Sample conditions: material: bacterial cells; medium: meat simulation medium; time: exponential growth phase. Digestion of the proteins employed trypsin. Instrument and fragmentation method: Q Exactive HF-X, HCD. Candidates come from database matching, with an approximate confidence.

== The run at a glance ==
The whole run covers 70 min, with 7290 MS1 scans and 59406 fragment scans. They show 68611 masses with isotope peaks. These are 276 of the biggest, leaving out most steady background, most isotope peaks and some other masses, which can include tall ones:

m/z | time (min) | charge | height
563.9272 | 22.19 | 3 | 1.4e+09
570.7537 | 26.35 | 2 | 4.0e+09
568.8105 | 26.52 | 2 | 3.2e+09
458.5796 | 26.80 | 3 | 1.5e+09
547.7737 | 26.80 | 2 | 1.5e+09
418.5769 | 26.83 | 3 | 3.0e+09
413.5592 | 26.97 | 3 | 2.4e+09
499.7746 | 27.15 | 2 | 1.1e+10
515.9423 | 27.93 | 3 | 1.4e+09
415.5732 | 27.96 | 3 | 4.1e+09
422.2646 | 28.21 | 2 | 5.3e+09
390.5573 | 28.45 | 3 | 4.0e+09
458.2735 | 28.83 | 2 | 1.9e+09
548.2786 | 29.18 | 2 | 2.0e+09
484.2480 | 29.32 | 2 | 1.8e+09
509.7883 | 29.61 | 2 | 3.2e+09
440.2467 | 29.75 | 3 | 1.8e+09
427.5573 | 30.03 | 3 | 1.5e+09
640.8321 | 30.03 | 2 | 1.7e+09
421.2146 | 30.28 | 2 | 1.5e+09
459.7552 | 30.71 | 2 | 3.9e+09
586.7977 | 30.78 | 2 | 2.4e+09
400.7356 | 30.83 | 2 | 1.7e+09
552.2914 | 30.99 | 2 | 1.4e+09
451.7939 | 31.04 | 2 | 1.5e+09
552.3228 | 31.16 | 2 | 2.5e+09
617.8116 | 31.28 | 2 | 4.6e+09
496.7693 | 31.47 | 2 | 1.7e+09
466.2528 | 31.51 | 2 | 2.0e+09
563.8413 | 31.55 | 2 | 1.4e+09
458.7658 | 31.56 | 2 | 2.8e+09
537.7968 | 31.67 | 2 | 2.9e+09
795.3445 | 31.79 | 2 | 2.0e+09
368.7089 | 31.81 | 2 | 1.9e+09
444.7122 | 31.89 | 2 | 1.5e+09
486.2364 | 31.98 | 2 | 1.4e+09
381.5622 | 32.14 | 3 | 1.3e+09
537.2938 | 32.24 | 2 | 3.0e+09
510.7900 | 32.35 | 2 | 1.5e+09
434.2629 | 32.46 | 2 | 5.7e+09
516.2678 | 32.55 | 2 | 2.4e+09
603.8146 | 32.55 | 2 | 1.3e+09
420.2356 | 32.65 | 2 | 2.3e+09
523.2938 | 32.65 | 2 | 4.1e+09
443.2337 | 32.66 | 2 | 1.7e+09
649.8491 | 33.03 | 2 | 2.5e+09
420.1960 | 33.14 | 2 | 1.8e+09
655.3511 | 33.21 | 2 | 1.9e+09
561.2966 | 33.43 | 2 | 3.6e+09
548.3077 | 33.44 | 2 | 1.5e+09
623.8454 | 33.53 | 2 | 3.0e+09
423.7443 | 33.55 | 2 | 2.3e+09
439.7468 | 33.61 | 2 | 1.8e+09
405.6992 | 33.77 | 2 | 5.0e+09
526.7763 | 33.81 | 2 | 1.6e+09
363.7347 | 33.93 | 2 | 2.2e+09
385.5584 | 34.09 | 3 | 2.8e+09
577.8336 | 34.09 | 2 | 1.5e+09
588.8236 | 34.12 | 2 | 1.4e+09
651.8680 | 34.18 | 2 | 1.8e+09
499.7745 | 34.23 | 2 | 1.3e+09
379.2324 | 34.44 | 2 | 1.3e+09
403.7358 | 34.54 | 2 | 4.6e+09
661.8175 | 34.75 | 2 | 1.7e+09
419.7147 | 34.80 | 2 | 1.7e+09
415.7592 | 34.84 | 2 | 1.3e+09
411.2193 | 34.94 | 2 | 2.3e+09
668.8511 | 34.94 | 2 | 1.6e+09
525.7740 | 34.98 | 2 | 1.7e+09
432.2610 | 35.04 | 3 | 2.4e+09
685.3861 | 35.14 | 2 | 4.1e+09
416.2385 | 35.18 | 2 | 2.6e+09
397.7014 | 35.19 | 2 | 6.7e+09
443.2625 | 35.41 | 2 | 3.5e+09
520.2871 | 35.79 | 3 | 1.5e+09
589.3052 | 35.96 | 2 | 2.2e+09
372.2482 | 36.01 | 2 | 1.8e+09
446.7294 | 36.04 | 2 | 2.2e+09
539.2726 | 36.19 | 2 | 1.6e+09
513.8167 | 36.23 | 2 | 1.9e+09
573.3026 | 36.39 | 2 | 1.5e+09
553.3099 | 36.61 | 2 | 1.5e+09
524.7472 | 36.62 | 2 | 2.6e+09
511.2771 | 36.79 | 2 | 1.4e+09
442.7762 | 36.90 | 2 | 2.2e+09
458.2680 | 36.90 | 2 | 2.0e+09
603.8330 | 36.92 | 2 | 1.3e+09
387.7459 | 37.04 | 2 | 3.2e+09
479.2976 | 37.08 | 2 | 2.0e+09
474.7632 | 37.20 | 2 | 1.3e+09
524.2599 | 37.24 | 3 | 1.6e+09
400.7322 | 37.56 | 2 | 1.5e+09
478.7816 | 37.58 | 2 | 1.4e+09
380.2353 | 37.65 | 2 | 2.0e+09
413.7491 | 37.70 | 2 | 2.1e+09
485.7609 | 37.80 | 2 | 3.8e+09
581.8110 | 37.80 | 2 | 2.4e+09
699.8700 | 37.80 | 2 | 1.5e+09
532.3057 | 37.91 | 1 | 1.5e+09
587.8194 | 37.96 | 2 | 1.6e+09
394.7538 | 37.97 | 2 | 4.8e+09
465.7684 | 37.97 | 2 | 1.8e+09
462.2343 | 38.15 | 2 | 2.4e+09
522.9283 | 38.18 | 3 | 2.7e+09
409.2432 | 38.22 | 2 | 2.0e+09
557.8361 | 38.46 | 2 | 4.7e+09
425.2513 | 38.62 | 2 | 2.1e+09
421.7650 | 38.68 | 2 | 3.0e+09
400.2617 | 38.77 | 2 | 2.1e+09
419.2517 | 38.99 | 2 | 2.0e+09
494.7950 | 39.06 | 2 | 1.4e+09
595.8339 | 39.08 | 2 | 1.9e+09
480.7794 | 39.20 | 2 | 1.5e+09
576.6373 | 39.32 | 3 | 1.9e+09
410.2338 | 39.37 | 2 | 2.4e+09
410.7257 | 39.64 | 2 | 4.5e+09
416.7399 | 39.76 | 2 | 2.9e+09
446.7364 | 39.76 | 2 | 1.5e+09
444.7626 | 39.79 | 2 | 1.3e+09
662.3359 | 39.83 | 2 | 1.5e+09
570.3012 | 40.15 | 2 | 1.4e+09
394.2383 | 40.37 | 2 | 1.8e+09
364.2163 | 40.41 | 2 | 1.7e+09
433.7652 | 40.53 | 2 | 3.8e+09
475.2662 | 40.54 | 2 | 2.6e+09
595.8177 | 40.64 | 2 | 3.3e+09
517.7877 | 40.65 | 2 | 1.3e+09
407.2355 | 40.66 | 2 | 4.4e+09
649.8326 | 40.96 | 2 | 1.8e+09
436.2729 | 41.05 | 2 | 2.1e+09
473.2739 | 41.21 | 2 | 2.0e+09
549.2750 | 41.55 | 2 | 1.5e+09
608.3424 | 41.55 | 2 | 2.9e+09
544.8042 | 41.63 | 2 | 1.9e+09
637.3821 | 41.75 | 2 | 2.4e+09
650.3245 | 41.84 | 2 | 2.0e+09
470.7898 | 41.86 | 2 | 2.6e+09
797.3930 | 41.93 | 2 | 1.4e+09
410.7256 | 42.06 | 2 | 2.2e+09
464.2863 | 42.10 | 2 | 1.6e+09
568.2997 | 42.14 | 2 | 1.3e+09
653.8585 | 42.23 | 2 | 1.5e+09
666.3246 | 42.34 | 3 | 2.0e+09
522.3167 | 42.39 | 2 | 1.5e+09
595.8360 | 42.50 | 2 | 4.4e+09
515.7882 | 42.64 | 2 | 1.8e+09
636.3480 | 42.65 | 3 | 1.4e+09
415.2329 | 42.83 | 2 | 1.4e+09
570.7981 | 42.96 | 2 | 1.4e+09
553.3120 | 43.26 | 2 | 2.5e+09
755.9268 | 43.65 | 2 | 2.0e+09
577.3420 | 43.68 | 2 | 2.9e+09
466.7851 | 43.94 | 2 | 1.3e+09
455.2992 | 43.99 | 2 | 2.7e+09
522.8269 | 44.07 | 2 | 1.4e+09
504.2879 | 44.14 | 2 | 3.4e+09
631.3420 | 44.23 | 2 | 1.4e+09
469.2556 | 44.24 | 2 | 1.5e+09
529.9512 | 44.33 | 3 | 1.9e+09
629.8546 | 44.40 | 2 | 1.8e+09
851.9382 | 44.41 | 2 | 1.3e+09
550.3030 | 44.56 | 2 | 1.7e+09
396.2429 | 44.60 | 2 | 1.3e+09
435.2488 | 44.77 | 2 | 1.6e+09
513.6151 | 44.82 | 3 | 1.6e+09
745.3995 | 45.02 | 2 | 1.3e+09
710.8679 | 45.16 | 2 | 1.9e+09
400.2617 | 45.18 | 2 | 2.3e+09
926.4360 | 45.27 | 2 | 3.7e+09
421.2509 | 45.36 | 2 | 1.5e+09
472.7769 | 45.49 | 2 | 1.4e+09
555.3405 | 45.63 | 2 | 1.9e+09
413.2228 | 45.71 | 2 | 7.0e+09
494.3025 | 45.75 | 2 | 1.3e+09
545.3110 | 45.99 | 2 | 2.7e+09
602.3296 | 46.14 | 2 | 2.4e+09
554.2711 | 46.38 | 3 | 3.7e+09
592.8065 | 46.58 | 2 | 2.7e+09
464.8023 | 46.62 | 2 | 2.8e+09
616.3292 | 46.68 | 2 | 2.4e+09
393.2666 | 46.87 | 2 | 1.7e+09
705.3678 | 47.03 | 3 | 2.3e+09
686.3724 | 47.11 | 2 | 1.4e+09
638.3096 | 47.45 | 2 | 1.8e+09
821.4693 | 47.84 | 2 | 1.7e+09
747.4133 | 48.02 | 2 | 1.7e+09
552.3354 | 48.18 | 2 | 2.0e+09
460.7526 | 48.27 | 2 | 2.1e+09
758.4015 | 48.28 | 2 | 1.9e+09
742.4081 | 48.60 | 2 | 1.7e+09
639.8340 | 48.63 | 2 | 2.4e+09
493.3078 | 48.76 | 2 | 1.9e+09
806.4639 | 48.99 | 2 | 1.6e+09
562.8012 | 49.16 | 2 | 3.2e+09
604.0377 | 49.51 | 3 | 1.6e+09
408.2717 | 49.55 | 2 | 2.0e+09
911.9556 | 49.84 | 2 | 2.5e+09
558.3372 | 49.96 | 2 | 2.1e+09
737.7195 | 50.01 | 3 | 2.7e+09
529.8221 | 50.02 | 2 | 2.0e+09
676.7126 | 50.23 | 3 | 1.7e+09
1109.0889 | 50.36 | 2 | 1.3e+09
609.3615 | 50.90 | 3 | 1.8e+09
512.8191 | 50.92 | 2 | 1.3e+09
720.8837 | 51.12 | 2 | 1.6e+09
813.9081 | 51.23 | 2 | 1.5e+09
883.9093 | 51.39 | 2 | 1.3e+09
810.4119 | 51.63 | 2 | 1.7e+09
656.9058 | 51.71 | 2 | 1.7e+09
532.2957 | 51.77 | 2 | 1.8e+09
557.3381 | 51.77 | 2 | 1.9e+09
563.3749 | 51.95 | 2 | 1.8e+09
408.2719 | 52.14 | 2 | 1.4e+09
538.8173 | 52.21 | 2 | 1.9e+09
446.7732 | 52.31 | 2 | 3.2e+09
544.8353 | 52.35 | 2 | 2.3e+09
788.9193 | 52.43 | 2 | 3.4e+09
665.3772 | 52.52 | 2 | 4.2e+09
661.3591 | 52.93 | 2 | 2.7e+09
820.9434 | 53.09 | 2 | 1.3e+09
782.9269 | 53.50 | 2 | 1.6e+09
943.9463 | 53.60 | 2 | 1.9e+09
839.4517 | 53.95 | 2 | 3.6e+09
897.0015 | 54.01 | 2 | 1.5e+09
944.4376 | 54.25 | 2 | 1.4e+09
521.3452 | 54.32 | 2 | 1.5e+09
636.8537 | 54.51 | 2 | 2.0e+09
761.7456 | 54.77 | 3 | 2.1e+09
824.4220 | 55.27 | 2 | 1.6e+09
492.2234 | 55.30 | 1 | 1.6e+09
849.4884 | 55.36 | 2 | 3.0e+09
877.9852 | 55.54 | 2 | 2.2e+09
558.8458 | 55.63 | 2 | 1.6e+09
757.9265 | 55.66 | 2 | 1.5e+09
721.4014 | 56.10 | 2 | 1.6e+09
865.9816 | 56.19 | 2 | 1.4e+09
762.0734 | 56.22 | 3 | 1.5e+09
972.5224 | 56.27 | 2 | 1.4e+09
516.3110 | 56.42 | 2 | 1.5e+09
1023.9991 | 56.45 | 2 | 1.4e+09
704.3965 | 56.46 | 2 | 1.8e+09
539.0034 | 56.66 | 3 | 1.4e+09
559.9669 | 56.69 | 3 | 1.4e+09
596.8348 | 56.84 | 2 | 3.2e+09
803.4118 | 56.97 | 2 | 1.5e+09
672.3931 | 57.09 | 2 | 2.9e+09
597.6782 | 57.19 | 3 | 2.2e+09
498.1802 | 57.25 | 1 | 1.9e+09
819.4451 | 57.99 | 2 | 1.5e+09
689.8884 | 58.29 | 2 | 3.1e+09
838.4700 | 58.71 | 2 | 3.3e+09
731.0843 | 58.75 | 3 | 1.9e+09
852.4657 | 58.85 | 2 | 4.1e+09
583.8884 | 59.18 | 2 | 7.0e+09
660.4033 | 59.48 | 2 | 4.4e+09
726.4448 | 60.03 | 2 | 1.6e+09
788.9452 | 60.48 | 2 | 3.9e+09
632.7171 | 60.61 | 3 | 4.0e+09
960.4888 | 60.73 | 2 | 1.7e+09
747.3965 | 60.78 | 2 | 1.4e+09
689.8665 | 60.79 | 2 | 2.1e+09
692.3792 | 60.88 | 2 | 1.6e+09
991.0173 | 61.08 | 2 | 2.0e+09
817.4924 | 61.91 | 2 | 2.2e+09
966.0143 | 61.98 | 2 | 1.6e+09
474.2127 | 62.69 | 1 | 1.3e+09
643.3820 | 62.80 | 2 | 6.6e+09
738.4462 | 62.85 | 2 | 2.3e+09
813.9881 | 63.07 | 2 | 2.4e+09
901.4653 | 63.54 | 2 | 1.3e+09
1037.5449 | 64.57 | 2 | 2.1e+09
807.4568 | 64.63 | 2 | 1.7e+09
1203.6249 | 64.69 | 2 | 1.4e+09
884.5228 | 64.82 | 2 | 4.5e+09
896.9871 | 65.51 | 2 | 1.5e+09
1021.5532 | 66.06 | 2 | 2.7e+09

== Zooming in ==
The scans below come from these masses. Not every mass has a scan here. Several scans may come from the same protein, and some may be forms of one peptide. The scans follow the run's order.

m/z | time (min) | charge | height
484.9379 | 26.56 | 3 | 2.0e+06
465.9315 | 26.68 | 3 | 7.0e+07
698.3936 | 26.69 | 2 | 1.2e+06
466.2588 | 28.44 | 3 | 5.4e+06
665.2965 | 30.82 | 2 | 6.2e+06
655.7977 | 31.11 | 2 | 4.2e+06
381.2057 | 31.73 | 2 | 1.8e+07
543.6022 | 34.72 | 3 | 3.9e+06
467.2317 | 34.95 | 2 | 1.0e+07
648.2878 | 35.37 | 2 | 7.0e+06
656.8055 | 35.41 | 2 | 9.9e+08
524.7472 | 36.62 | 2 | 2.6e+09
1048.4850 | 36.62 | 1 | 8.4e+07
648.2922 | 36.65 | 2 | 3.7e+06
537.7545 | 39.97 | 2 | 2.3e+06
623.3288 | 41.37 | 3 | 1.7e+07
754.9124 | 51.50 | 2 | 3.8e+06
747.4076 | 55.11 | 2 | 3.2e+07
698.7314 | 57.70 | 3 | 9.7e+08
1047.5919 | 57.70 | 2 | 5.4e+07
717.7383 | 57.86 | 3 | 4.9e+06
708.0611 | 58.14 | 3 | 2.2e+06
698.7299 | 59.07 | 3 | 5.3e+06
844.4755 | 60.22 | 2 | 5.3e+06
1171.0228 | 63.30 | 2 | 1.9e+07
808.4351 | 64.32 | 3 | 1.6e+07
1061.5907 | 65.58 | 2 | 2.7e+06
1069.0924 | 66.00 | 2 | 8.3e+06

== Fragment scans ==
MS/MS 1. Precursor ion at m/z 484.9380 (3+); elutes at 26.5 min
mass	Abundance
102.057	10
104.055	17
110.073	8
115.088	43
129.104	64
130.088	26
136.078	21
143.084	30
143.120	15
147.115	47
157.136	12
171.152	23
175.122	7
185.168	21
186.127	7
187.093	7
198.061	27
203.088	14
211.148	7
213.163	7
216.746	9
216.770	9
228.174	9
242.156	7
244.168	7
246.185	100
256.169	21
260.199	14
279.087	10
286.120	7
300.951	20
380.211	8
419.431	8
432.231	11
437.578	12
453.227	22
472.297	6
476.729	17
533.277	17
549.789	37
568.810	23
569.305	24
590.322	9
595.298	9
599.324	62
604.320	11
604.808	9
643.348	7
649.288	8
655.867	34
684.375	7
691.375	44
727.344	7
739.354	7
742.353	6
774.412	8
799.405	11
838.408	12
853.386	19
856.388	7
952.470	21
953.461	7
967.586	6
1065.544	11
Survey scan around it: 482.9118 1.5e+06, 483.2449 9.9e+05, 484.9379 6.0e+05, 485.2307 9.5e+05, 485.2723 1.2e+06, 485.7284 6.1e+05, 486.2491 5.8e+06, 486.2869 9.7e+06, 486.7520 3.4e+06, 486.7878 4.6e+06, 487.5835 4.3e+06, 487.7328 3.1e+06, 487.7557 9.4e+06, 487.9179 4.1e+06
Peak annotations: 147.115 y1, 246.185 y2, 684.375 y6, 799.405 y7, 549.789 y9++, 599.324 y10++, 655.867 y11++, 437.578 y11+++, 143.084 b2, 256.169 b3, 604.320 b11++, 129.104 y1-H2O, 130.088 y1-NH3, 590.322 y10-H2O++, 115.088 a2, 228.174 a3, 185.168 int(IV-CO), 213.163 int(IV), 110.073 immonium H
Hits:
  AAIVNK[Carbamidomethyl]DHSVDVK, 70%

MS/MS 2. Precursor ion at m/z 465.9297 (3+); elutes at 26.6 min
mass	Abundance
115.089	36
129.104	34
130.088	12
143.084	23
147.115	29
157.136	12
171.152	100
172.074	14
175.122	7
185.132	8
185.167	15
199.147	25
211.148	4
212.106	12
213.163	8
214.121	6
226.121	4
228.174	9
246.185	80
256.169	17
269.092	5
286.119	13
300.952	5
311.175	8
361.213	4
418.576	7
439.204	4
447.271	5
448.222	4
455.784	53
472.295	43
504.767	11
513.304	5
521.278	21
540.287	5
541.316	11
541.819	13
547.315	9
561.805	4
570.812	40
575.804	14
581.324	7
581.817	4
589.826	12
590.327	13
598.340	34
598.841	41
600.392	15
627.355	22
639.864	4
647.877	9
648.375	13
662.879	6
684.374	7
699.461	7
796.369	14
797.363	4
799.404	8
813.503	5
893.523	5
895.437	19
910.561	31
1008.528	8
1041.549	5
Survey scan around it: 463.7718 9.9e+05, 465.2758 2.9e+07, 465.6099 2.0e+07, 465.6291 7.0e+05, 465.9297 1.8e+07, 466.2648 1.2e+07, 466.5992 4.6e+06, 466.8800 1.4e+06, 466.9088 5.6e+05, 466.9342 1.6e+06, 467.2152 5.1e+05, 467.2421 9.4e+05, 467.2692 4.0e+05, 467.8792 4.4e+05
Peak annotations: 147.115 y1, 246.185 y2, 361.213 y3, 547.315 y5, 684.374 y6, 799.404 y7, 1041.549 y9, 521.278 y9++, 570.812 y10++, 627.355 y11++, 418.576 y11+++, 662.879 y12++, 143.084 b2, 256.169 b3, 575.804 b11++, 129.104 y1-H2O, 130.088 y1-NH3, 561.805 y10-H2O++, 115.089 a2, 228.174 a3
Hits:
  AAIVNKDHSVDVK, 99%
Likely also present: VVNGNPNVKPVTR (3+), giving 175.122 y1, 199.147 b2, 472.295 y4, 600.392 y5, 699.461 y6, 813.503 y7, 910.561 y8

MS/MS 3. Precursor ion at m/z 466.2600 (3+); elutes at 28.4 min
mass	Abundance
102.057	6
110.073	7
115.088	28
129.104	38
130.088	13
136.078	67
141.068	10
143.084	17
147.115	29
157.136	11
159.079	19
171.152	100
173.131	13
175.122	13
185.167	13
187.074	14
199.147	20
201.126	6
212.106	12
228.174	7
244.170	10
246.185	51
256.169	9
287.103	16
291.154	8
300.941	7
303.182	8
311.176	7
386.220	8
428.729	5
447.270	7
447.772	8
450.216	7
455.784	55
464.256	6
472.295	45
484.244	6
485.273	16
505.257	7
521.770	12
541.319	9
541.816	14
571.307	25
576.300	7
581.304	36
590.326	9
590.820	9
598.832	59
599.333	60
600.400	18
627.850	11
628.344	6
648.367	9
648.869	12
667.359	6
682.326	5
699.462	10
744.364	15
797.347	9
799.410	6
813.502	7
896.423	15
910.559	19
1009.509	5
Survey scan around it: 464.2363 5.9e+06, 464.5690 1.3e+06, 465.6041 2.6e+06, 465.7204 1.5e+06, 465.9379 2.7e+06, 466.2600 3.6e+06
Against scan 2, the neutral mass is about 0.99 Da heavier. Shared peaks include that scan's b2, b3, y1, y2 and y7. Shifted by that mass, divided by the ion's charge: that scan's b11++ to 576.300, y9++ to 521.770, y10++ to 571.307, y11++ to 627.850.
Peak annotations: 147.115 y1, 246.185 y2, 799.410 y7, 464.256 y8++, 521.770 y9++, 571.307 y10++, 627.850 y11++, 143.084 b2, 256.169 b3, 576.300 b11++, 129.104 y1-H2O, 130.088 y1-NH3, 115.088 a2, 228.174 a3, 110.073 immonium H
Hits:
  AAIVN[Deamidated]KDHSVDVK, 99%

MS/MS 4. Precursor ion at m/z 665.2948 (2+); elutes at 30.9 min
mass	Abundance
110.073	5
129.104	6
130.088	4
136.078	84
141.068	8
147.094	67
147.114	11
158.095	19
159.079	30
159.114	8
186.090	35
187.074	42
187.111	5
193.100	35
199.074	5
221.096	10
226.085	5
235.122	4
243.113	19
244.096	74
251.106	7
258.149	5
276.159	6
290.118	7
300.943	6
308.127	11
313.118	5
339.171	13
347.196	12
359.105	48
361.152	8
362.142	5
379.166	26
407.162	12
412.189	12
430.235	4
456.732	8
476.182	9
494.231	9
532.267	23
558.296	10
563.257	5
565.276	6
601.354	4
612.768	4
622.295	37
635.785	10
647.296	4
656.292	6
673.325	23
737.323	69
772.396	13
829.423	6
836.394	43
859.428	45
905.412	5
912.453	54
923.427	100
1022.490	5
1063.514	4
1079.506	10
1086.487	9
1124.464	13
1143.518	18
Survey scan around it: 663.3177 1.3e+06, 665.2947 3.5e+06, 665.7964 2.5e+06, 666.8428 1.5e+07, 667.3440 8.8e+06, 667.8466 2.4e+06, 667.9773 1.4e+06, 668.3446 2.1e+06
Peak annotations: 147.114 y1, 276.159 y2, 347.196 y3, 494.231 y4, 565.276 y5, 622.295 y6, 737.323 y7, 836.394 y8, 923.427 y9, 1086.487 y10, 1143.518 y11, 187.074 b2, 244.096 b3, 407.162 b4, 129.104 y1-H2O, 130.088 y1-NH3, 258.149 y2-H2O, 430.235 y4-CH4SO, 558.296 y6-CH4SO, 673.325 y7-CH4SO, 772.396 y8-CH4SO, 859.428 y9-CH4SO, 905.412 y9-H2O, 1022.490 y10-CH4SO, 563.257 y11-H2O++, 226.085 b3-H2O, 476.182 b5-H2O, 159.079 a2, 379.166 a4, 656.292 p-H2O++, 159.114 int(SV-CO), 187.111 int(SV), 193.100 int(GY-CO), 221.096 int(GY), 251.106 int(YS), 290.118 int(AM[Oxidation]A), 308.127 int(GYS), 136.078 immonium Y
Hits:
  N[Deamidated]AGYSVDGAM[Oxidation]AEK, 98%

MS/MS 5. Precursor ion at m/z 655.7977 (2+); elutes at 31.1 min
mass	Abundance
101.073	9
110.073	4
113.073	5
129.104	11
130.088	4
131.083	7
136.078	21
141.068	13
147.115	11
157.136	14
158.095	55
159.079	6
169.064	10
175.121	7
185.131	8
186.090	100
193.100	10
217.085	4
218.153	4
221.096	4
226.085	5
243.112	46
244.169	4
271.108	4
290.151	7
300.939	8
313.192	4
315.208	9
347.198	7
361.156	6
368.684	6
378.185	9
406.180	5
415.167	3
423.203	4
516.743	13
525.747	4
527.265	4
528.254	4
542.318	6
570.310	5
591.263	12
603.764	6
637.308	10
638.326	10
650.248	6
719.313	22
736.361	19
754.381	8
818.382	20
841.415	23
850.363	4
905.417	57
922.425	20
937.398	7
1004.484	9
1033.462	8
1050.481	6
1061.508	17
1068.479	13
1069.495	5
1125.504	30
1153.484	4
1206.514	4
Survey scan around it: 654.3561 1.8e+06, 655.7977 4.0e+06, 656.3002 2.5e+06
Peak annotations: 147.115 y1, 347.198 y3, 719.313 y7, 818.382 y8, 905.417 y9, 1068.479 y10, 1125.504 y11, 186.090 b2, 243.112 b3, 406.180 b4, 129.104 y1-H2O, 130.088 y1-NH3, 754.381 y8-CH4SO, 841.415 y9-CH4SO, 1004.484 y10-CH4SO, 1061.508 y11-CH4SO, 169.064 b2-NH3, 226.085 b3-NH3, 158.095 a2, 378.185 a4, 193.100 int(GY-CO), 221.096 int(GY), 136.078 immonium Y
Hits:
  NAGYSVD[Dehydrated]GAM[Oxidation]AEK, 85%

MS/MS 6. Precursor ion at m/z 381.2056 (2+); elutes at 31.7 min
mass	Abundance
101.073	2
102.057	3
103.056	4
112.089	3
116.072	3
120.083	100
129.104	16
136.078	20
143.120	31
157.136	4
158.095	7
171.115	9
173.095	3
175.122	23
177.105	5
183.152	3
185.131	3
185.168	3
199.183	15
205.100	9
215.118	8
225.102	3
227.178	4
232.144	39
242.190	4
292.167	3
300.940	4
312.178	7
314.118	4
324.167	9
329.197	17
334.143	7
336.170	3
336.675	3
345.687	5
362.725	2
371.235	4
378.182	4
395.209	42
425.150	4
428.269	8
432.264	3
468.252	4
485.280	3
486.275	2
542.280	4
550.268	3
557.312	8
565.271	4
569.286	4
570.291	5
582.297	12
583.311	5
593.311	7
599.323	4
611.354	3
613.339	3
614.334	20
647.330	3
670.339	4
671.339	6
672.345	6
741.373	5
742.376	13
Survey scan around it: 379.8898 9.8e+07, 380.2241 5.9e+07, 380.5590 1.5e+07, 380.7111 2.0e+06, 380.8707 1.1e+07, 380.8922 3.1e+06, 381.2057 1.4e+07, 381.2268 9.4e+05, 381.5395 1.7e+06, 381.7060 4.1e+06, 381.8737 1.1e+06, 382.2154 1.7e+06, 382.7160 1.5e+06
Peak annotations: 175.122 y1, 232.144 y2, 329.197 y3, 428.269 y4, 557.312 y5, 614.334 y6, 205.100 b2, 334.143 b3, 158.095 y1-NH3, 215.118 y2-NH3, 569.286 b6-H2O, 177.105 a2, 102.057 immonium E, 112.089 immonium R-NH3, 120.083 immonium F
Hits:
  FGEVPGR, 99%

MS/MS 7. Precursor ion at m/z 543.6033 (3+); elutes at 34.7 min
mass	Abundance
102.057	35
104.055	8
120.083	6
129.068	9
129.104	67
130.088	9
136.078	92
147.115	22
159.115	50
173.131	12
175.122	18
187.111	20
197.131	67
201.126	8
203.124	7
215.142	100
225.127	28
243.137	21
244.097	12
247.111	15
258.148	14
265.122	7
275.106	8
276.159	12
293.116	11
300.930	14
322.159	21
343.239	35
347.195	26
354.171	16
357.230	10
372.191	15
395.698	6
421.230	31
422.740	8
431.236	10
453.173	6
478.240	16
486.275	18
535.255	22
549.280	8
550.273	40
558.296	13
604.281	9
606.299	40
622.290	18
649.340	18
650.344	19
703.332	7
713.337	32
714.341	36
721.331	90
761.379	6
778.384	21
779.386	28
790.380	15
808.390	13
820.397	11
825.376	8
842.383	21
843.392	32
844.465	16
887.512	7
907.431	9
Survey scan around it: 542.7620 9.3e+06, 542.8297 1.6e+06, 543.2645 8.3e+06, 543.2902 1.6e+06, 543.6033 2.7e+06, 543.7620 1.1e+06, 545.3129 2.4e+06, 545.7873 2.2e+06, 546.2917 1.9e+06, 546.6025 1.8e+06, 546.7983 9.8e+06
Peak annotations: 147.115 y1, 276.159 y2, 347.195 y3, 478.240 y4, 549.280 y5, 606.299 y6, 721.331 y7, 820.397 y8, 907.431 y9, 187.111 b2, 558.296 b6, 808.390 b8, 129.104 y1-H2O, 130.088 y1-NH3, 258.148 y2-H2O, 790.380 b8-H2O, 395.698 b8-H2O++, 159.115 a2, 244.097 int(N[Deamidated]AG), 372.191 int(KN[Deamidated]AG), 102.057 immonium E, 104.055 immonium M, 136.078 immonium Y
Hits:
  SVKN[Deamidated]AGYSVDGAMAEK at M+1, 90%

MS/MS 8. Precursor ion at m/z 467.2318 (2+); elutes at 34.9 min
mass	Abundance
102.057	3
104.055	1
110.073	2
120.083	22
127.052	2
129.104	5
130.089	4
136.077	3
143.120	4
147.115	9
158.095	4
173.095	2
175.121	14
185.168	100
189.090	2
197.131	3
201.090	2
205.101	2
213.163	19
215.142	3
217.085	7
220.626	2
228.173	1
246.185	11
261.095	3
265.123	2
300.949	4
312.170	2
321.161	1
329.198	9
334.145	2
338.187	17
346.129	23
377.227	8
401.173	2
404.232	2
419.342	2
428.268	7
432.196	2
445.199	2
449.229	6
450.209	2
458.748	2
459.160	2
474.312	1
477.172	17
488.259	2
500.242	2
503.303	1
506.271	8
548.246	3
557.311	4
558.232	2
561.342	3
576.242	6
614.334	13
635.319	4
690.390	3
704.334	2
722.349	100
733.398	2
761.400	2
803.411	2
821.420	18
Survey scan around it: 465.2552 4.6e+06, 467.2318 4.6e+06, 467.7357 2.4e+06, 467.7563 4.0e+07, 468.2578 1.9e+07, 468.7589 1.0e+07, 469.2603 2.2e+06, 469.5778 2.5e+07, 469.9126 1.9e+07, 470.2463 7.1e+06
Against scan 6, the neutral mass is about 172.05 Da heavier. The peaks in common include scan 6's y1, y3, y4, y5 and y6.
Peak annotations: 175.121 y1, 329.198 y3, 428.268 y4, 557.311 y5, 614.334 y6, 761.400 y7, 158.095 y1-NH3, 312.170 y3-NH3, 102.057 immonium E, 120.083 immonium F
Hits:
  GDFGEVPGR, 95%

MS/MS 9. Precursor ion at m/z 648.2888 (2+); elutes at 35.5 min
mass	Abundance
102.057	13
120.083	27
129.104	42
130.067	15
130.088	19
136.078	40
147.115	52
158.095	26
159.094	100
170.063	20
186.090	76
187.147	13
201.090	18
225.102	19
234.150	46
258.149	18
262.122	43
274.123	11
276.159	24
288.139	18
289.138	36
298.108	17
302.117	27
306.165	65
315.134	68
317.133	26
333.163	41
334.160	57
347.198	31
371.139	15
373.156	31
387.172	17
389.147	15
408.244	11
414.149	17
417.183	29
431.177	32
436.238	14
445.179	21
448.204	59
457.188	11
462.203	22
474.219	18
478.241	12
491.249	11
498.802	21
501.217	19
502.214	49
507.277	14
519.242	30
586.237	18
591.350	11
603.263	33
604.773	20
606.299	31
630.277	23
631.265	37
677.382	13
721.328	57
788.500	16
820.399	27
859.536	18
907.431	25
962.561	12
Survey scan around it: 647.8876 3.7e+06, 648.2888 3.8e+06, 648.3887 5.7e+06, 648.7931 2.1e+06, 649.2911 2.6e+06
Peak annotations: -
Hits: no confident match

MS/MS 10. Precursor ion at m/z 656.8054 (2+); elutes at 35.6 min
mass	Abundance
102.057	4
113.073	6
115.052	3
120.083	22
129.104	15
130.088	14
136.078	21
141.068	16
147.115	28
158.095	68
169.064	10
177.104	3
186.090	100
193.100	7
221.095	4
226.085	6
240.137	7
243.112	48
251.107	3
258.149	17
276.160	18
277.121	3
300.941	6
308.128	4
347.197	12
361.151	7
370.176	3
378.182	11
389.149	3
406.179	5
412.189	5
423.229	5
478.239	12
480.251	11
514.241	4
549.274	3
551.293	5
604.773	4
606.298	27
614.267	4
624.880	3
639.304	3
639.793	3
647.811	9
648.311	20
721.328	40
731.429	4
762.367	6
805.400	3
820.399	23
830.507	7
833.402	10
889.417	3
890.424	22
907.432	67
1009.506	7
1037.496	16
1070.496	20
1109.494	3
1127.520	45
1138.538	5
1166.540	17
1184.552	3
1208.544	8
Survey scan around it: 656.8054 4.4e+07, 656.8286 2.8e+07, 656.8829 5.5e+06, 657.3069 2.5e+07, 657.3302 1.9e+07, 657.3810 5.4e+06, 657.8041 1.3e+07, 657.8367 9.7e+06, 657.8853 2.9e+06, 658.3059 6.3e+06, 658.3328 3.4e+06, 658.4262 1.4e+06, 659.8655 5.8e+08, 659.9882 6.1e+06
Compared with scan 5, this peptide measures about 2.02 Da heavier. The peaks in common include that scan's b2, b3, b4, y1 and y3. Shifted by that mass: that scan's y7 to 721.328, y8 to 820.399, y9 to 907.432, y10 to 1070.496, y11 to 1127.520.
Peak annotations: 147.115 y1, 276.160 y2, 347.197 y3, 478.239 y4, 549.274 y5, 606.298 y6, 721.328 y7, 820.399 y8, 907.432 y9, 1070.496 y10, 1127.520 y11, 186.090 b2, 243.112 b3, 406.179 b4, 129.104 y1-H2O, 130.088 y1-NH3, 258.149 y2-H2O, 889.417 y9-H2O, 169.064 b2-NH3, 226.085 b3-NH3, 389.149 b4-NH3, 158.095 a2, 378.182 a4, 193.100 int(GY-CO), 221.095 int(GY), 251.107 int(YS), 308.128 int(GYS), 102.057 immonium E, 136.078 immonium Y
Hits:
  NAGYSVDGAMAEK, 99%
Likely also present: NRNETFAGFEK (2+), giving 423.229 y3, 480.251 y4, 514.241 b4, 551.293 y5, 762.367 b6, 833.402 b7, 890.424 b8, 1037.496 b9, 1166.540 b10

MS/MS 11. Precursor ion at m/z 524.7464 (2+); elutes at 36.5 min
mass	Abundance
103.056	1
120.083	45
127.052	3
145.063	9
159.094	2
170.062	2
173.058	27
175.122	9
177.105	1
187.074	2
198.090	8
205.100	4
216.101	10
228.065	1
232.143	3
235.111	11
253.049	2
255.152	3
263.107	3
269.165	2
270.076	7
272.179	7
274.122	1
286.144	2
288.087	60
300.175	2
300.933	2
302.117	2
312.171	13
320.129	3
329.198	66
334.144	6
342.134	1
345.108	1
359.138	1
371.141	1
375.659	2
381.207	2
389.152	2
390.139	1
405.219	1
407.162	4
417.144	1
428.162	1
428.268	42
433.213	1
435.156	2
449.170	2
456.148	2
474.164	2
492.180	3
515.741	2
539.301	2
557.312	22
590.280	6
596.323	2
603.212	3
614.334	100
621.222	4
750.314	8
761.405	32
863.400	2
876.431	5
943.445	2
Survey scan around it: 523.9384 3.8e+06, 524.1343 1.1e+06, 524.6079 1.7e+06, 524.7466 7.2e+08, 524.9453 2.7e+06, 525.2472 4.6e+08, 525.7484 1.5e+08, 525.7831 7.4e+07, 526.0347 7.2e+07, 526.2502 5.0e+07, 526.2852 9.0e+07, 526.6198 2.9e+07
Compared with scan 8, the neutral mass is about 115.03 Da heavier. The peaks in common include that scan's y1, y3, y4, y5, y6 and y7.
Peak annotations: 175.122 y1, 232.143 y2, 329.198 y3, 428.268 y4, 557.312 y5, 614.334 y6, 761.405 y7, 381.207 y7++, 876.431 y8, 173.058 b2, 288.087 b3, 435.156 b4, 492.180 b5, 621.222 b6, 312.171 y3-NH3, 539.301 y5-H2O, 596.323 y6-H2O, 270.076 b3-H2O, 417.144 b4-H2O, 474.164 b5-H2O, 603.212 b6-H2O, 145.063 a2, 407.162 a4, 515.741 p-H2O++, 177.105 int(FG-CO), 187.074 int(GE), 205.100 int(FG), 235.111 int(DF-CO), 263.107 int(DF), 286.144 int(GEV), 320.129 int(GDF), 334.144 int(FGE), 433.213 int(FGEV), 449.170 int(DFGE), 120.083 immonium F
Hits:
  DGDFGEVPGR, 99%

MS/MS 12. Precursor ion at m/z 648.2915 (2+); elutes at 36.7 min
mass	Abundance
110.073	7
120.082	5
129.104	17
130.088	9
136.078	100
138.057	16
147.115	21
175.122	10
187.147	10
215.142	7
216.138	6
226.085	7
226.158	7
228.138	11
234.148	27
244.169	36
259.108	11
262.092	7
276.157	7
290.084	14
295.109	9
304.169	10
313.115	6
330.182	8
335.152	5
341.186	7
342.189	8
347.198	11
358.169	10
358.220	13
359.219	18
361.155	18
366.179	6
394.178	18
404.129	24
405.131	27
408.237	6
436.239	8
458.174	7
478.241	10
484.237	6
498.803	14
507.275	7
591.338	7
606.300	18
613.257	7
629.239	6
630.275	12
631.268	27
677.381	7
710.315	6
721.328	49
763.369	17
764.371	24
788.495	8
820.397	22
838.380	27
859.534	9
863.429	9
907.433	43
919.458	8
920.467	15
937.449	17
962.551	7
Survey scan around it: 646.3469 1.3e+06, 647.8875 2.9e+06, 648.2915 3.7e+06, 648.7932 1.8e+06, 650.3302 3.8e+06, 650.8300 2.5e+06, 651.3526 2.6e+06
Compared with scan 10, the neutral mass is about 17.03 Da lighter. The peaks in common include scan 10's y1, y2, y3, y4, y6, y7, y8 and y9. Shifted by that mass: scan 10's b3 to 226.085.
Peak annotations: 147.115 y1, 276.157 y2, 347.198 y3, 478.241 y4, 606.300 y6, 721.328 y7, 820.397 y8, 907.433 y9, 226.085 b3, 129.104 y1-H2O, 130.088 y1-NH3, 458.174 b5-H2O, 136.078 immonium Y
Hits:
  N[Ammonia-loss]AGYSVDGAMAEK, 70%

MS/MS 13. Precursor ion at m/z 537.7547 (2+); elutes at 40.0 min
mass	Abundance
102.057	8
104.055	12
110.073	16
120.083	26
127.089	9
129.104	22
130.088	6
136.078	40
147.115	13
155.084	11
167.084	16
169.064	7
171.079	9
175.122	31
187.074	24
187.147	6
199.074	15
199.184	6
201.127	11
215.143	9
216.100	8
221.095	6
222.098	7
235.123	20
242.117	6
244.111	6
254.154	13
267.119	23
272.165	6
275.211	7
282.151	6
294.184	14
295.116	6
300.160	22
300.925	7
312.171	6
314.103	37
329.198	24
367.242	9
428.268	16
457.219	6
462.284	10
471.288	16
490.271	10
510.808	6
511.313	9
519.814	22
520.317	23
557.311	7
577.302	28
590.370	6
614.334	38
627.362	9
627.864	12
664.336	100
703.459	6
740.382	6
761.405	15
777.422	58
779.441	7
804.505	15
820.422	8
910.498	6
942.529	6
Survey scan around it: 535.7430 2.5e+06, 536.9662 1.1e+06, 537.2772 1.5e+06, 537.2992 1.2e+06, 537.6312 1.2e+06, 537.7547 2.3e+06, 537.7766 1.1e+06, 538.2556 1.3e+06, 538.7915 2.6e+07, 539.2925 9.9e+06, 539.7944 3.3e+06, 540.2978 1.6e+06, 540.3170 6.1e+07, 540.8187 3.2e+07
Against scan 11, this peptide measures about 26.02 Da heavier. Shared peaks include that scan's y1, y3, y4, y5, y6 and y7. Moved by the same mass: scan 11's b2 to 199.074, b3 to 314.103.
Peak annotations: 175.122 y1, 329.198 y3, 428.268 y4, 557.311 y5, 614.334 y6, 761.405 y7, 199.074 b2, 314.103 b3, 312.171 y3-NH3, 171.079 a2, 254.154 int(VPG), 102.057 immonium E, 120.083 immonium F
Hits:
  [Delta:H(2)C(2)]-DGDFGEVPGR, 85%

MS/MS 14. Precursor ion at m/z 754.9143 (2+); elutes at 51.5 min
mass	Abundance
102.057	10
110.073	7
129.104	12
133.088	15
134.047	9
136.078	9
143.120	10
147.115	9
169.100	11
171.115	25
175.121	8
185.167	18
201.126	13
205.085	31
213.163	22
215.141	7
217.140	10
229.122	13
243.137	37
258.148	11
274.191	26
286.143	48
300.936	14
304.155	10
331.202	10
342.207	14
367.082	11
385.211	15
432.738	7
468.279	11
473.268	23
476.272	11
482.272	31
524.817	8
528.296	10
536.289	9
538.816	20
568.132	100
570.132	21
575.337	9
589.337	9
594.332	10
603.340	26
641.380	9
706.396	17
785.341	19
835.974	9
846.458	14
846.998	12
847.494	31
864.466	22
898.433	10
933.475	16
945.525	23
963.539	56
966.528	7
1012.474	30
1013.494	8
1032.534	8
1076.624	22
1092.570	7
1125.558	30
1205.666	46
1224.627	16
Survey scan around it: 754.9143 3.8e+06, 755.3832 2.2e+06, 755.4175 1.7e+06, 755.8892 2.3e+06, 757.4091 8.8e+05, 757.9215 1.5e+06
Peak annotations: 134.047 y1, 205.085 y2, 304.155 y3, 213.163 b2, 536.289 b5, 706.396 b7, 864.466 b9, 432.738 b9++, 963.539 b10, 482.272 b10++, 1076.624 b11, 538.816 b11++, 1205.666 b12, 603.340 b12++, 286.143 y3-H2O, 846.458 b9-H2O, 945.525 b10-H2O, 473.268 b10-H2O++, 594.332 b12-H2O++, 185.167 a2, 143.120 int(LG-CO), 171.115 int(LG), 201.126 int(TV), 215.141 int(IE-CO), 229.122 int(EV), 243.137 int(IE), 258.148 int(GTV), 342.207 int(VIE), 102.057 immonium E, 110.073 immonium H
Hits:
  VLGHEGIGTVIEVAD, 99%

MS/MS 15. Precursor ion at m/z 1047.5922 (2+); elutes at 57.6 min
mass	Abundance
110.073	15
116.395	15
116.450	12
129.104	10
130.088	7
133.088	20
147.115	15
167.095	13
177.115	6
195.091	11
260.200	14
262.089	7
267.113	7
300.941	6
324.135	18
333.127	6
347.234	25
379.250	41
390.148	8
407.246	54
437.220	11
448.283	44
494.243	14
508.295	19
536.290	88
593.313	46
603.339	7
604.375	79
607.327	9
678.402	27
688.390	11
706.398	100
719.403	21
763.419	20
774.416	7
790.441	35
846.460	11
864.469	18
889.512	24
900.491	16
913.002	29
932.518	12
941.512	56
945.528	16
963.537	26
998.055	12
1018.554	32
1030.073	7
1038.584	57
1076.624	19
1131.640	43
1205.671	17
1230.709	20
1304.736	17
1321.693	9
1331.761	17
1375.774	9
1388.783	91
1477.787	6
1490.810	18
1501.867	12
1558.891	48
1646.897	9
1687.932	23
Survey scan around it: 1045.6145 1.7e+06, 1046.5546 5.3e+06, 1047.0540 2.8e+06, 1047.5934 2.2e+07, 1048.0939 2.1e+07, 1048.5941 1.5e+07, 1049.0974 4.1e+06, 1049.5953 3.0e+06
Compared with scan 14, this peptide measures about 585.36 Da heavier. The peaks in common include that scan's b5, b7, b9, b10, b11, b12 and b12++. Moved by the same mass: scan 14's y1 to 719.403 (y7 here), y2 to 790.441 (y8 here), y3 to 889.512 (y9 here).
Peak annotations: 147.115 y1, 260.200 y2, 347.234 y3, 448.283 y4, 604.375 y6, 719.403 y7, 790.441 y8, 889.512 y9, 1018.554 y10, 1131.640 y11, 1230.709 y12, 1331.761 y13, 1388.783 y14, 1501.867 y15, 1558.891 y16, 1687.932 y17, 913.002 y18++, 941.512 y19++, 998.055 y20++, 407.246 b4, 536.290 b5, 593.313 b6, 706.398 b7, 763.419 b8, 864.469 b9, 963.537 b10, 1076.624 b11, 1205.671 b12, 603.339 b12++, 1304.736 b13, 1375.774 b14, 688.390 b14++, 1490.810 b15, 774.416 b16++, 1646.897 b17, 129.104 y1-H2O, 130.088 y1-NH3, 846.460 b9-H2O, 945.528 b10-H2O, 379.250 a4, 508.295 a5, 678.402 a7, 1038.584 p-H2O++, 167.095 int(GH-CO), 195.091 int(GH), 267.113 int(HE), 324.135 int(GHE), 437.220 int(LGHE), 110.073 immonium H
Hits:
  VLGHEGIGTVIEVADGVTSLK, 99%

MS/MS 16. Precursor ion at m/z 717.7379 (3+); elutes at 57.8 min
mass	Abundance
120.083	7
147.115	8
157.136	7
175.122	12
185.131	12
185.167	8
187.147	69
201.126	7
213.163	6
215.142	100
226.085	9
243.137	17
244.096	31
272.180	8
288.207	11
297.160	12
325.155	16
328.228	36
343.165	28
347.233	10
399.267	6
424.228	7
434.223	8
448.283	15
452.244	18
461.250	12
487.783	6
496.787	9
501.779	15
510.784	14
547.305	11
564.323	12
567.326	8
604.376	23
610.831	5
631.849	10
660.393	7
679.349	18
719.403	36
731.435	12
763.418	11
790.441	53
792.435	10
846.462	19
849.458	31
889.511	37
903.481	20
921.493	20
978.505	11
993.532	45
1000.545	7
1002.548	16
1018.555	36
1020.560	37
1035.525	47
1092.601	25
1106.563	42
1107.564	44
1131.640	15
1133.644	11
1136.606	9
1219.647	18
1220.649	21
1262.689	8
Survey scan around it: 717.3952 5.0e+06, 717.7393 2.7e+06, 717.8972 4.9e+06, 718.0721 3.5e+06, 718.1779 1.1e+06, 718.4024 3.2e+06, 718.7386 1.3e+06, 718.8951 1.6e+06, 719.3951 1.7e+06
Compared with scan 15, this peptide measures about 57.02 Da heavier. Shared peaks include that scan's y3, y4, y6, y7, y8, y9, y10 and y11. Moved by the same mass: that scan's b7 to 763.418, b9 to 921.493, b10 to 1020.560, b11 to 1133.644, b12 to 1262.689.
Peak annotations: 147.115 y1, 347.233 y3, 448.283 y4, 604.376 y6, 719.403 y7, 790.441 y8, 889.511 y9, 1018.555 y10, 1131.640 y11, 213.163 b2, 297.160 b5++, 763.418 b7, 921.493 b9, 461.250 b9++, 1020.560 b10, 510.784 b10++, 1133.644 b11, 567.326 b11++, 1262.689 b12, 631.849 b12++, 1000.545 y10-H2O, 903.481 b9-H2O, 452.244 b9-H2O++, 1002.548 b10-H2O, 501.779 b10-H2O++, 185.167 a2, 244.096 int(ADG), 343.165 int(VADG)
Hits:
  VLGH[Carbamidomethyl]EGIGTVIEVADGVTSLK, 60%
  VLGHE[Carbamidomethyl]GIGTVIEVADGVTSLK, 10%
Same sequence; the site is what is uncertain.

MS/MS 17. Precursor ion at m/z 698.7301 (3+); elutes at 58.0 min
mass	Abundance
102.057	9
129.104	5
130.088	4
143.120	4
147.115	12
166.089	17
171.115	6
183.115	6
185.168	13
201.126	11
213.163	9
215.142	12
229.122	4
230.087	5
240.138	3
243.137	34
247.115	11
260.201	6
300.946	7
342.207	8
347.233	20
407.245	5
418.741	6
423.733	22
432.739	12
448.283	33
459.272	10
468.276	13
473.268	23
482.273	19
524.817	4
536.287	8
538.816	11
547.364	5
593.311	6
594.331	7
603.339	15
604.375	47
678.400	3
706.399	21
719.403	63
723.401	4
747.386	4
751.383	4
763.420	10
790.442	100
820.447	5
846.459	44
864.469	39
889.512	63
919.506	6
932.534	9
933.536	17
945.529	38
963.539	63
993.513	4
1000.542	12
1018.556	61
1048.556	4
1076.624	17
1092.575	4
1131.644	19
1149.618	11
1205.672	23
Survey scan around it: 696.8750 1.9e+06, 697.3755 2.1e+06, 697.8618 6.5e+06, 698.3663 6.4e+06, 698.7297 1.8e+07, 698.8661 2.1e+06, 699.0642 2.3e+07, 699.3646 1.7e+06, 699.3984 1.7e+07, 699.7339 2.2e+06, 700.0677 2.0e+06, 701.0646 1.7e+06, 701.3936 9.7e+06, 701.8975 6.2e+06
The same neutral mass as scan 15, in a different charge state and at about the same time. The peaks in common include that scan's y3, y4, y6, y7, y8, y9, y10 and y11.
Peak annotations: 147.115 y1, 260.201 y2, 347.233 y3, 448.283 y4, 604.375 y6, 719.403 y7, 790.442 y8, 889.512 y9, 1018.556 y10, 1131.644 y11, 213.163 b2, 407.245 b4, 536.287 b5, 593.311 b6, 706.399 b7, 763.420 b8, 864.469 b9, 432.739 b9++, 963.539 b10, 482.273 b10++, 1076.624 b11, 538.816 b11++, 1205.672 b12, 603.339 b12++, 129.104 y1-H2O, 130.088 y1-NH3, 1000.542 y10-H2O, 846.459 b9-H2O, 423.733 b9-H2O++, 945.529 b10-H2O, 473.268 b10-H2O++, 594.331 b12-H2O++, 185.168 a2, 678.400 a7, 143.120 int(LG-CO), 171.115 int(LG), 183.115 int(TV-H2O), 201.126 int(TV), 215.142 int(IE-CO), 229.122 int(EV), 243.137 int(IE), 342.207 int(VIE), 102.057 immonium E
Hits:
  VLGHEGIGTVIEVADGVTSLK, 99%

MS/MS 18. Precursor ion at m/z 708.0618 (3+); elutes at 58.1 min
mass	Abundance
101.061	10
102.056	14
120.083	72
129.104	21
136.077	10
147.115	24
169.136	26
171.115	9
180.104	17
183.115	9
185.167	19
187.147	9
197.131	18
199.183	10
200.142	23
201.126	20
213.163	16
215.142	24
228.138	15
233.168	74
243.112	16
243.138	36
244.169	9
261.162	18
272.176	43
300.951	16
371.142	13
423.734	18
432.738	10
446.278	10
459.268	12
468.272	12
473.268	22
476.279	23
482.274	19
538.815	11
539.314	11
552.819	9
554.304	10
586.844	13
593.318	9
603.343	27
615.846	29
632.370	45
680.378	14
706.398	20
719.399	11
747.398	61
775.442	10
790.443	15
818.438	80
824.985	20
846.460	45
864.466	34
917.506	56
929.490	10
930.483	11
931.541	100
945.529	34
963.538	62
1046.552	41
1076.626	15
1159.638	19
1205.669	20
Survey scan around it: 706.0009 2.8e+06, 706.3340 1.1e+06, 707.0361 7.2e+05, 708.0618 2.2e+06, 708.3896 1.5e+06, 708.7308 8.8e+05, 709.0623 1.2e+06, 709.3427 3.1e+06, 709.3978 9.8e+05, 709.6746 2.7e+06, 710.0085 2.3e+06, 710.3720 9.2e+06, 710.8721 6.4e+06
Relative to scan 15, the neutral mass is about 27.99 Da heavier. The peaks in common include scan 15's b6, b7, b9, b10, b11, b12, b12++ and y1. Moved by the same mass: scan 15's y4 to 476.279, y6 to 632.370, y7 to 747.398, y8 to 818.438, y9 to 917.506.
Peak annotations: 147.115 y1, 476.279 y4, 632.370 y6, 747.398 y7, 818.438 y8, 917.506 y9, 1046.552 y10, 1159.638 y11, 680.378 y13++, 213.163 b2, 593.318 b6, 706.398 b7, 864.466 b9, 432.738 b9++, 963.538 b10, 482.274 b10++, 1076.626 b11, 538.815 b11++, 1205.669 b12, 603.343 b12++, 129.104 y1-H2O, 846.460 b9-H2O, 423.734 b9-H2O++, 945.529 b10-H2O, 473.268 b10-H2O++, 185.167 a2, 171.115 int(LG), 183.115 int(TV-H2O), 201.126 int(TV), 215.142 int(IE-CO), 228.138 int(GIG), 243.138 int(IE), 102.056 immonium E, 539.314 b11++ M+1
Hits:
  VLGHEGIGTVIEVADGVTS[Formyl]LK, 65%
  VLGHEGIGTVIEVADGVT[Formyl]SLK, 25%
Same sequence; the site is what is uncertain.

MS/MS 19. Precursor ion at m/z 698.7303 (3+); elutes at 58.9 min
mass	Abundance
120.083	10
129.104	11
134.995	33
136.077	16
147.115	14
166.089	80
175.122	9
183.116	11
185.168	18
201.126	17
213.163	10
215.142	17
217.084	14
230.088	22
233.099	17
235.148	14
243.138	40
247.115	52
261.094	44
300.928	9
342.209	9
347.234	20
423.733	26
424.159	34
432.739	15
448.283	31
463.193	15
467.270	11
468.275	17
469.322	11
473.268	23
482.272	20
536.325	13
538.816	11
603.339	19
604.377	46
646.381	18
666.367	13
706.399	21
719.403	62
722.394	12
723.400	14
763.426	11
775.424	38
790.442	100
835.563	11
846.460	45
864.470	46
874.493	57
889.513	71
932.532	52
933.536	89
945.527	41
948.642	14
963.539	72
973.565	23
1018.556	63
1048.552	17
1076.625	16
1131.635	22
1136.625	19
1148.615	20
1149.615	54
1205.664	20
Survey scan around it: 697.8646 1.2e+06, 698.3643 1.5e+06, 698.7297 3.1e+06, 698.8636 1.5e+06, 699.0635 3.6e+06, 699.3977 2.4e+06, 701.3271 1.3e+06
The same precursor as scan 17. Recurring here: that scan's y3, y4, y6, y7, y8, y9, y10 and y11.
Peak annotations: 147.115 y1, 347.234 y3, 448.283 y4, 604.377 y6, 719.403 y7, 790.442 y8, 889.513 y9, 1018.556 y10, 1131.635 y11, 213.163 b2, 706.399 b7, 763.426 b8, 864.470 b9, 432.739 b9++, 963.539 b10, 482.272 b10++, 1076.625 b11, 538.816 b11++, 1205.664 b12, 603.339 b12++, 129.104 y1-H2O, 846.460 b9-H2O, 423.733 b9-H2O++, 945.527 b10-H2O, 473.268 b10-H2O++, 185.168 a2, 183.116 int(TV-H2O), 201.126 int(TV), 215.142 int(IE-CO), 243.138 int(IE), 342.209 int(VIE)
Hits:
  VLGHEGIGTVIEVADGVTSLK, 99%
Likely also present: VM[Oxidation]TDPIADFLTR (2+), giving 175.122 y1, 247.115 b2, 463.193 b4, 536.325 y4, 722.394 y6, 932.532 y8, 1148.615 y10

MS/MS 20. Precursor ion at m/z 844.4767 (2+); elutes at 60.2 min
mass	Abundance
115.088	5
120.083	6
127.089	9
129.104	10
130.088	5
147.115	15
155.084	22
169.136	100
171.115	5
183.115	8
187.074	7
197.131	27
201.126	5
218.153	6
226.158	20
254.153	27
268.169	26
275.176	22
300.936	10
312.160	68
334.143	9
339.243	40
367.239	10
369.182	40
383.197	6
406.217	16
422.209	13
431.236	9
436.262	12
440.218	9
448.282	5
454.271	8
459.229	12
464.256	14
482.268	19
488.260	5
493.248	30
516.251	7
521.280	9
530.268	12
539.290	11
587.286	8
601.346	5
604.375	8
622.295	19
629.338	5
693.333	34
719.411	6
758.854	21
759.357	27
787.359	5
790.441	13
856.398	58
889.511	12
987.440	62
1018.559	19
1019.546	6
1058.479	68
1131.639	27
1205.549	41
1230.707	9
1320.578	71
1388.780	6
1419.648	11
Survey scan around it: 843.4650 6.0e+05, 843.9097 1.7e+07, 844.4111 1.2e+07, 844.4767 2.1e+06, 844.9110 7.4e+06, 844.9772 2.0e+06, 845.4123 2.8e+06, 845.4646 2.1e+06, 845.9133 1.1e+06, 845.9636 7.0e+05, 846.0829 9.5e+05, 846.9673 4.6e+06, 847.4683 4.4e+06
Relative to scan 17, this peptide measures about 406.23 Da lighter. Shared peaks include scan 17's y1, y4, y6, y8, y9, y10 and y11.
Peak annotations: 147.115 y1, 448.282 y4, 604.375 y6, 790.441 y8, 889.511 y9, 1018.559 y10, 1131.639 y11, 1230.707 y12, 1388.780 y14, 187.074 b2, 129.104 y1-H2O, 130.088 y1-NH3, 440.218 b5-H2O, 539.290 b6-H2O
Hits:
  EGIGTVIEVADGVTSLK, 90%

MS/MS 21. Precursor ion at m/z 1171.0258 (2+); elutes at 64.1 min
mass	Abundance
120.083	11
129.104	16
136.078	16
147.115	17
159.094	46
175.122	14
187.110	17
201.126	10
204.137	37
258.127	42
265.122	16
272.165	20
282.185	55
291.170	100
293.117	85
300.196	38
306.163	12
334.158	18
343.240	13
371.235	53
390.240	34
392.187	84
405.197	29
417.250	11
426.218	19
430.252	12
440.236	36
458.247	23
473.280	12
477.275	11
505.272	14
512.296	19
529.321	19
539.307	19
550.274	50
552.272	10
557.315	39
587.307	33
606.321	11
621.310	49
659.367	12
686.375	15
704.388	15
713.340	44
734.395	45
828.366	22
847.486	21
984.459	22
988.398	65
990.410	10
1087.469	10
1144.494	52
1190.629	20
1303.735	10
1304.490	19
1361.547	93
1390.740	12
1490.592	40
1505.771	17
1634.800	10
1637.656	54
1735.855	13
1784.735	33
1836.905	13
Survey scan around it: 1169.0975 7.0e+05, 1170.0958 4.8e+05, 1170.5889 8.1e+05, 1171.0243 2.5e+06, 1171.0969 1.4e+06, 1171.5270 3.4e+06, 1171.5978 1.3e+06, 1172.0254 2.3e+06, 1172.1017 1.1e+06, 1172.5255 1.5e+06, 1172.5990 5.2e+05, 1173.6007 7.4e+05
Peak annotations: 147.115 y1, 204.137 y2, 291.170 y3, 390.240 y4, 550.274 y5, 713.340 y6, 828.366 y7, 988.398 y8, 1087.469 y9, 1144.494 y10, 1361.547 y12, 1490.592 y13, 1637.656 y14, 1784.735 y15, 187.110 b2, 300.196 b3, 371.235 b4, 557.315 b5, 704.388 b6, 129.104 y1-H2O, 282.185 b3-H2O, 539.307 b5-H2O, 686.375 b6-H2O, 343.240 a4, 529.321 a5, 201.126 int(SI), 258.127 int(AW), 272.165 int(SIA), 306.163 int(WF-CO), 334.158 int(WF), 405.197 int(AWF), 458.247 int(SIAW), 552.272 int(AWFF), 120.083 immonium F, 136.078 immonium Y, 159.094 immonium W
Hits:
  VSIAWFFEGC[Carbamidomethyl]GVC[Carbamidomethyl]DYC[Carbamidomethyl]VSGK, 99%

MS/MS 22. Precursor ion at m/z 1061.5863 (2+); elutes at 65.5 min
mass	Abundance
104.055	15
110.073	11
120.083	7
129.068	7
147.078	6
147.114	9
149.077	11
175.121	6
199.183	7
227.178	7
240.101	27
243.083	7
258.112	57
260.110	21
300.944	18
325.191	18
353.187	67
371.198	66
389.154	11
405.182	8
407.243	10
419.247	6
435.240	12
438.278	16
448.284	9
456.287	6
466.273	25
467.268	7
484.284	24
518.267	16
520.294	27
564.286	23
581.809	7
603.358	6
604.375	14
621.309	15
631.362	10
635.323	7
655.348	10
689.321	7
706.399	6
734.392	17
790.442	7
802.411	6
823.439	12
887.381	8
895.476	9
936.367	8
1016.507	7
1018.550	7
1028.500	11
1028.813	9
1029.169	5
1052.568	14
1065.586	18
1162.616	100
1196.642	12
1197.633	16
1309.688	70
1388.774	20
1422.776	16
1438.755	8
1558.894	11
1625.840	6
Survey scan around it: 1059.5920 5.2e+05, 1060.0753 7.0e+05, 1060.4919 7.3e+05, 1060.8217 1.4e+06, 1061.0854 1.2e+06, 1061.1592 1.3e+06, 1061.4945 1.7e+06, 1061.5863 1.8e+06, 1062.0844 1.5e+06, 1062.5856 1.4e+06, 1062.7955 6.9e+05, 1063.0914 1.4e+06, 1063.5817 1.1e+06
Peak annotations: 147.114 y1, 448.284 y4, 604.375 y6, 790.442 y8, 1018.550 y10, 1388.774 y14, 1558.894 y16, 435.240 b4, 564.286 b5, 621.309 b6, 734.392 b7, 407.243 a4, 706.399 a7, 1052.568 p-H2O++, 110.073 immonium H
Hits:
  [Formyl]-VLGHEGIGTVIEVADGVTSLK, 35%

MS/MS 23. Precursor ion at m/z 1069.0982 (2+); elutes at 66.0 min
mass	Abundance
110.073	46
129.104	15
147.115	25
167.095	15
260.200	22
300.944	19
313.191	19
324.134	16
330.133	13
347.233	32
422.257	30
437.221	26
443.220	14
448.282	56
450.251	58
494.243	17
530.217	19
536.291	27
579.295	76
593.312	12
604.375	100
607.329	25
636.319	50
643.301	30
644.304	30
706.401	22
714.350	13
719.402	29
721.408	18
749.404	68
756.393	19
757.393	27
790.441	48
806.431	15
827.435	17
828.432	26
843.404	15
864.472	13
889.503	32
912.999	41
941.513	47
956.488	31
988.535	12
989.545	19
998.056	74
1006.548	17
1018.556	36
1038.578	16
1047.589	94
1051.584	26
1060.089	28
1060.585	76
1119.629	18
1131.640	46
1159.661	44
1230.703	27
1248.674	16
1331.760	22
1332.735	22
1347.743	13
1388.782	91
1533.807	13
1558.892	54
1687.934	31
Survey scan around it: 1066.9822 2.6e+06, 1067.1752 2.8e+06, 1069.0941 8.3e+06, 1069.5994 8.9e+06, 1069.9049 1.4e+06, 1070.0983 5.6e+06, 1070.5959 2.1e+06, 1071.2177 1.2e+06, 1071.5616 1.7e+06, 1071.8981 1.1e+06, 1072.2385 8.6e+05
Relative to scan 15, this peptide measures about 43.01 Da heavier. Shared peaks include scan 15's y12, y13, y14, y16, y17, y18++, y19++ and y20++. Moved by the same mass: that scan's b4 to 450.251, b5 to 579.295, b6 to 636.319, b7 to 749.404, b8 to 806.431.
Peak annotations: 147.115 y1, 260.200 y2, 347.233 y3, 448.282 y4, 604.375 y6, 719.402 y7, 790.441 y8, 889.503 y9, 1018.556 y10, 1131.640 y11, 1230.703 y12, 1331.760 y13, 1388.782 y14, 1558.892 y16, 1687.934 y17, 912.999 y18++, 941.513 y19++, 998.056 y20++, 313.191 b3, 450.251 b4, 579.295 b5, 636.319 b6, 749.404 b7, 806.431 b8, 1006.548 b10, 1119.629 b11, 1248.674 b12, 1347.743 b13, 1533.807 b15, 129.104 y1-H2O, 989.545 y20-NH3++, 988.535 b10-H2O, 422.257 a4, 721.408 a7, 1060.089 p-H2O++, 1060.585 p-NH3++, 324.134 int(GHE), 437.221 int(LGHE), 110.073 immonium H
Hits:
  [Carbamyl]-VLGHEGIGTVIEVADGVTSLK, 90%

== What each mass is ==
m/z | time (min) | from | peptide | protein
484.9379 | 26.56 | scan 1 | AAIVNK[Carbamidomethyl]DHSVDVK (uncertain) | adhP, if the peptide is right
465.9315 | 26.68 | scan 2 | AAIVNKDHSVDVK | adhP
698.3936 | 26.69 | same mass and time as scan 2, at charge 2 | AAIVNKDHSVDVK | adhP
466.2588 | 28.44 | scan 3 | AAIVN[Deamidated]KDHSVDVK | adhP
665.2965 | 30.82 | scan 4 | N[Deamidated]AGYSVDGAM[Oxidation]AEK | adhP
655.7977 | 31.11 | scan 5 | NAGYSVD[Dehydrated]GAM[Oxidation]AEK | adhP
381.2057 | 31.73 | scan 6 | FGEVPGR | adhP
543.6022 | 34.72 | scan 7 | SVKN[Deamidated]AGYSVDGAMAEK at M+1 | adhP
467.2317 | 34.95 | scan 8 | GDFGEVPGR | adhP
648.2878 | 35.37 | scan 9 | no label | -
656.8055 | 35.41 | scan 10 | NAGYSVDGAMAEK | adhP
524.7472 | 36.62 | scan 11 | DGDFGEVPGR | adhP
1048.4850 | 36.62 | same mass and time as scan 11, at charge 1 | DGDFGEVPGR | adhP
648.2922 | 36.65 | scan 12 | N[Ammonia-loss]AGYSVDGAMAEK (uncertain) | adhP, if the peptide is right
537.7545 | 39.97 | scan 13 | [Delta:H(2)C(2)]-DGDFGEVPGR | adhP
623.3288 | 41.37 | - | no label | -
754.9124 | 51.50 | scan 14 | VLGHEGIGTVIEVAD | adhP
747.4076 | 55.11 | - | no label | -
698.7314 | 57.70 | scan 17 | VLGHEGIGTVIEVADGVTSLK | adhP
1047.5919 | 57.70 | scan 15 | VLGHEGIGTVIEVADGVTSLK | adhP
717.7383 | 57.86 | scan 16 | VLGH[Carbamidomethyl]EGIGTVIEVADGVTSLK (uncertain) | adhP, if the peptide is right
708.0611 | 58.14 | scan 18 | VLGHEGIGTVIEVADGVTS[Formyl]LK (site uncertain) | adhP
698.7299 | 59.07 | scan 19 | VLGHEGIGTVIEVADGVTSLK | adhP
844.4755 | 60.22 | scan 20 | EGIGTVIEVADGVTSLK | adhP
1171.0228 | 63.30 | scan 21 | VSIAWFFEGC[Carbamidomethyl]GVC[Carbamidomethyl]DYC[Carbamidomethyl]VSGK | adhP
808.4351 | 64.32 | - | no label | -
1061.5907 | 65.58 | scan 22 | [Formyl]-VLGHEGIGTVIEVADGVTSLK (only a guess) | adhP, if the peptide is right
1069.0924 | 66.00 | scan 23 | [Carbamyl]-VLGHEGIGTVIEVADGVTSLK | adhP

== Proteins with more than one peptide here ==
- Scans 2, 3, 4, 5, 6, 7, 8, 10, 11, 13, 14, 15, 17, 18, 19, 20, 21 and 23: 10 peptides of Alcohol dehydrogenase (adhP, A0A2X0PXZ1). These scans cover residues 5-17, 47-77, 82-101 and 107-122 of its 338 residues. Scans 1, 12, 16 and 22 may belong here too.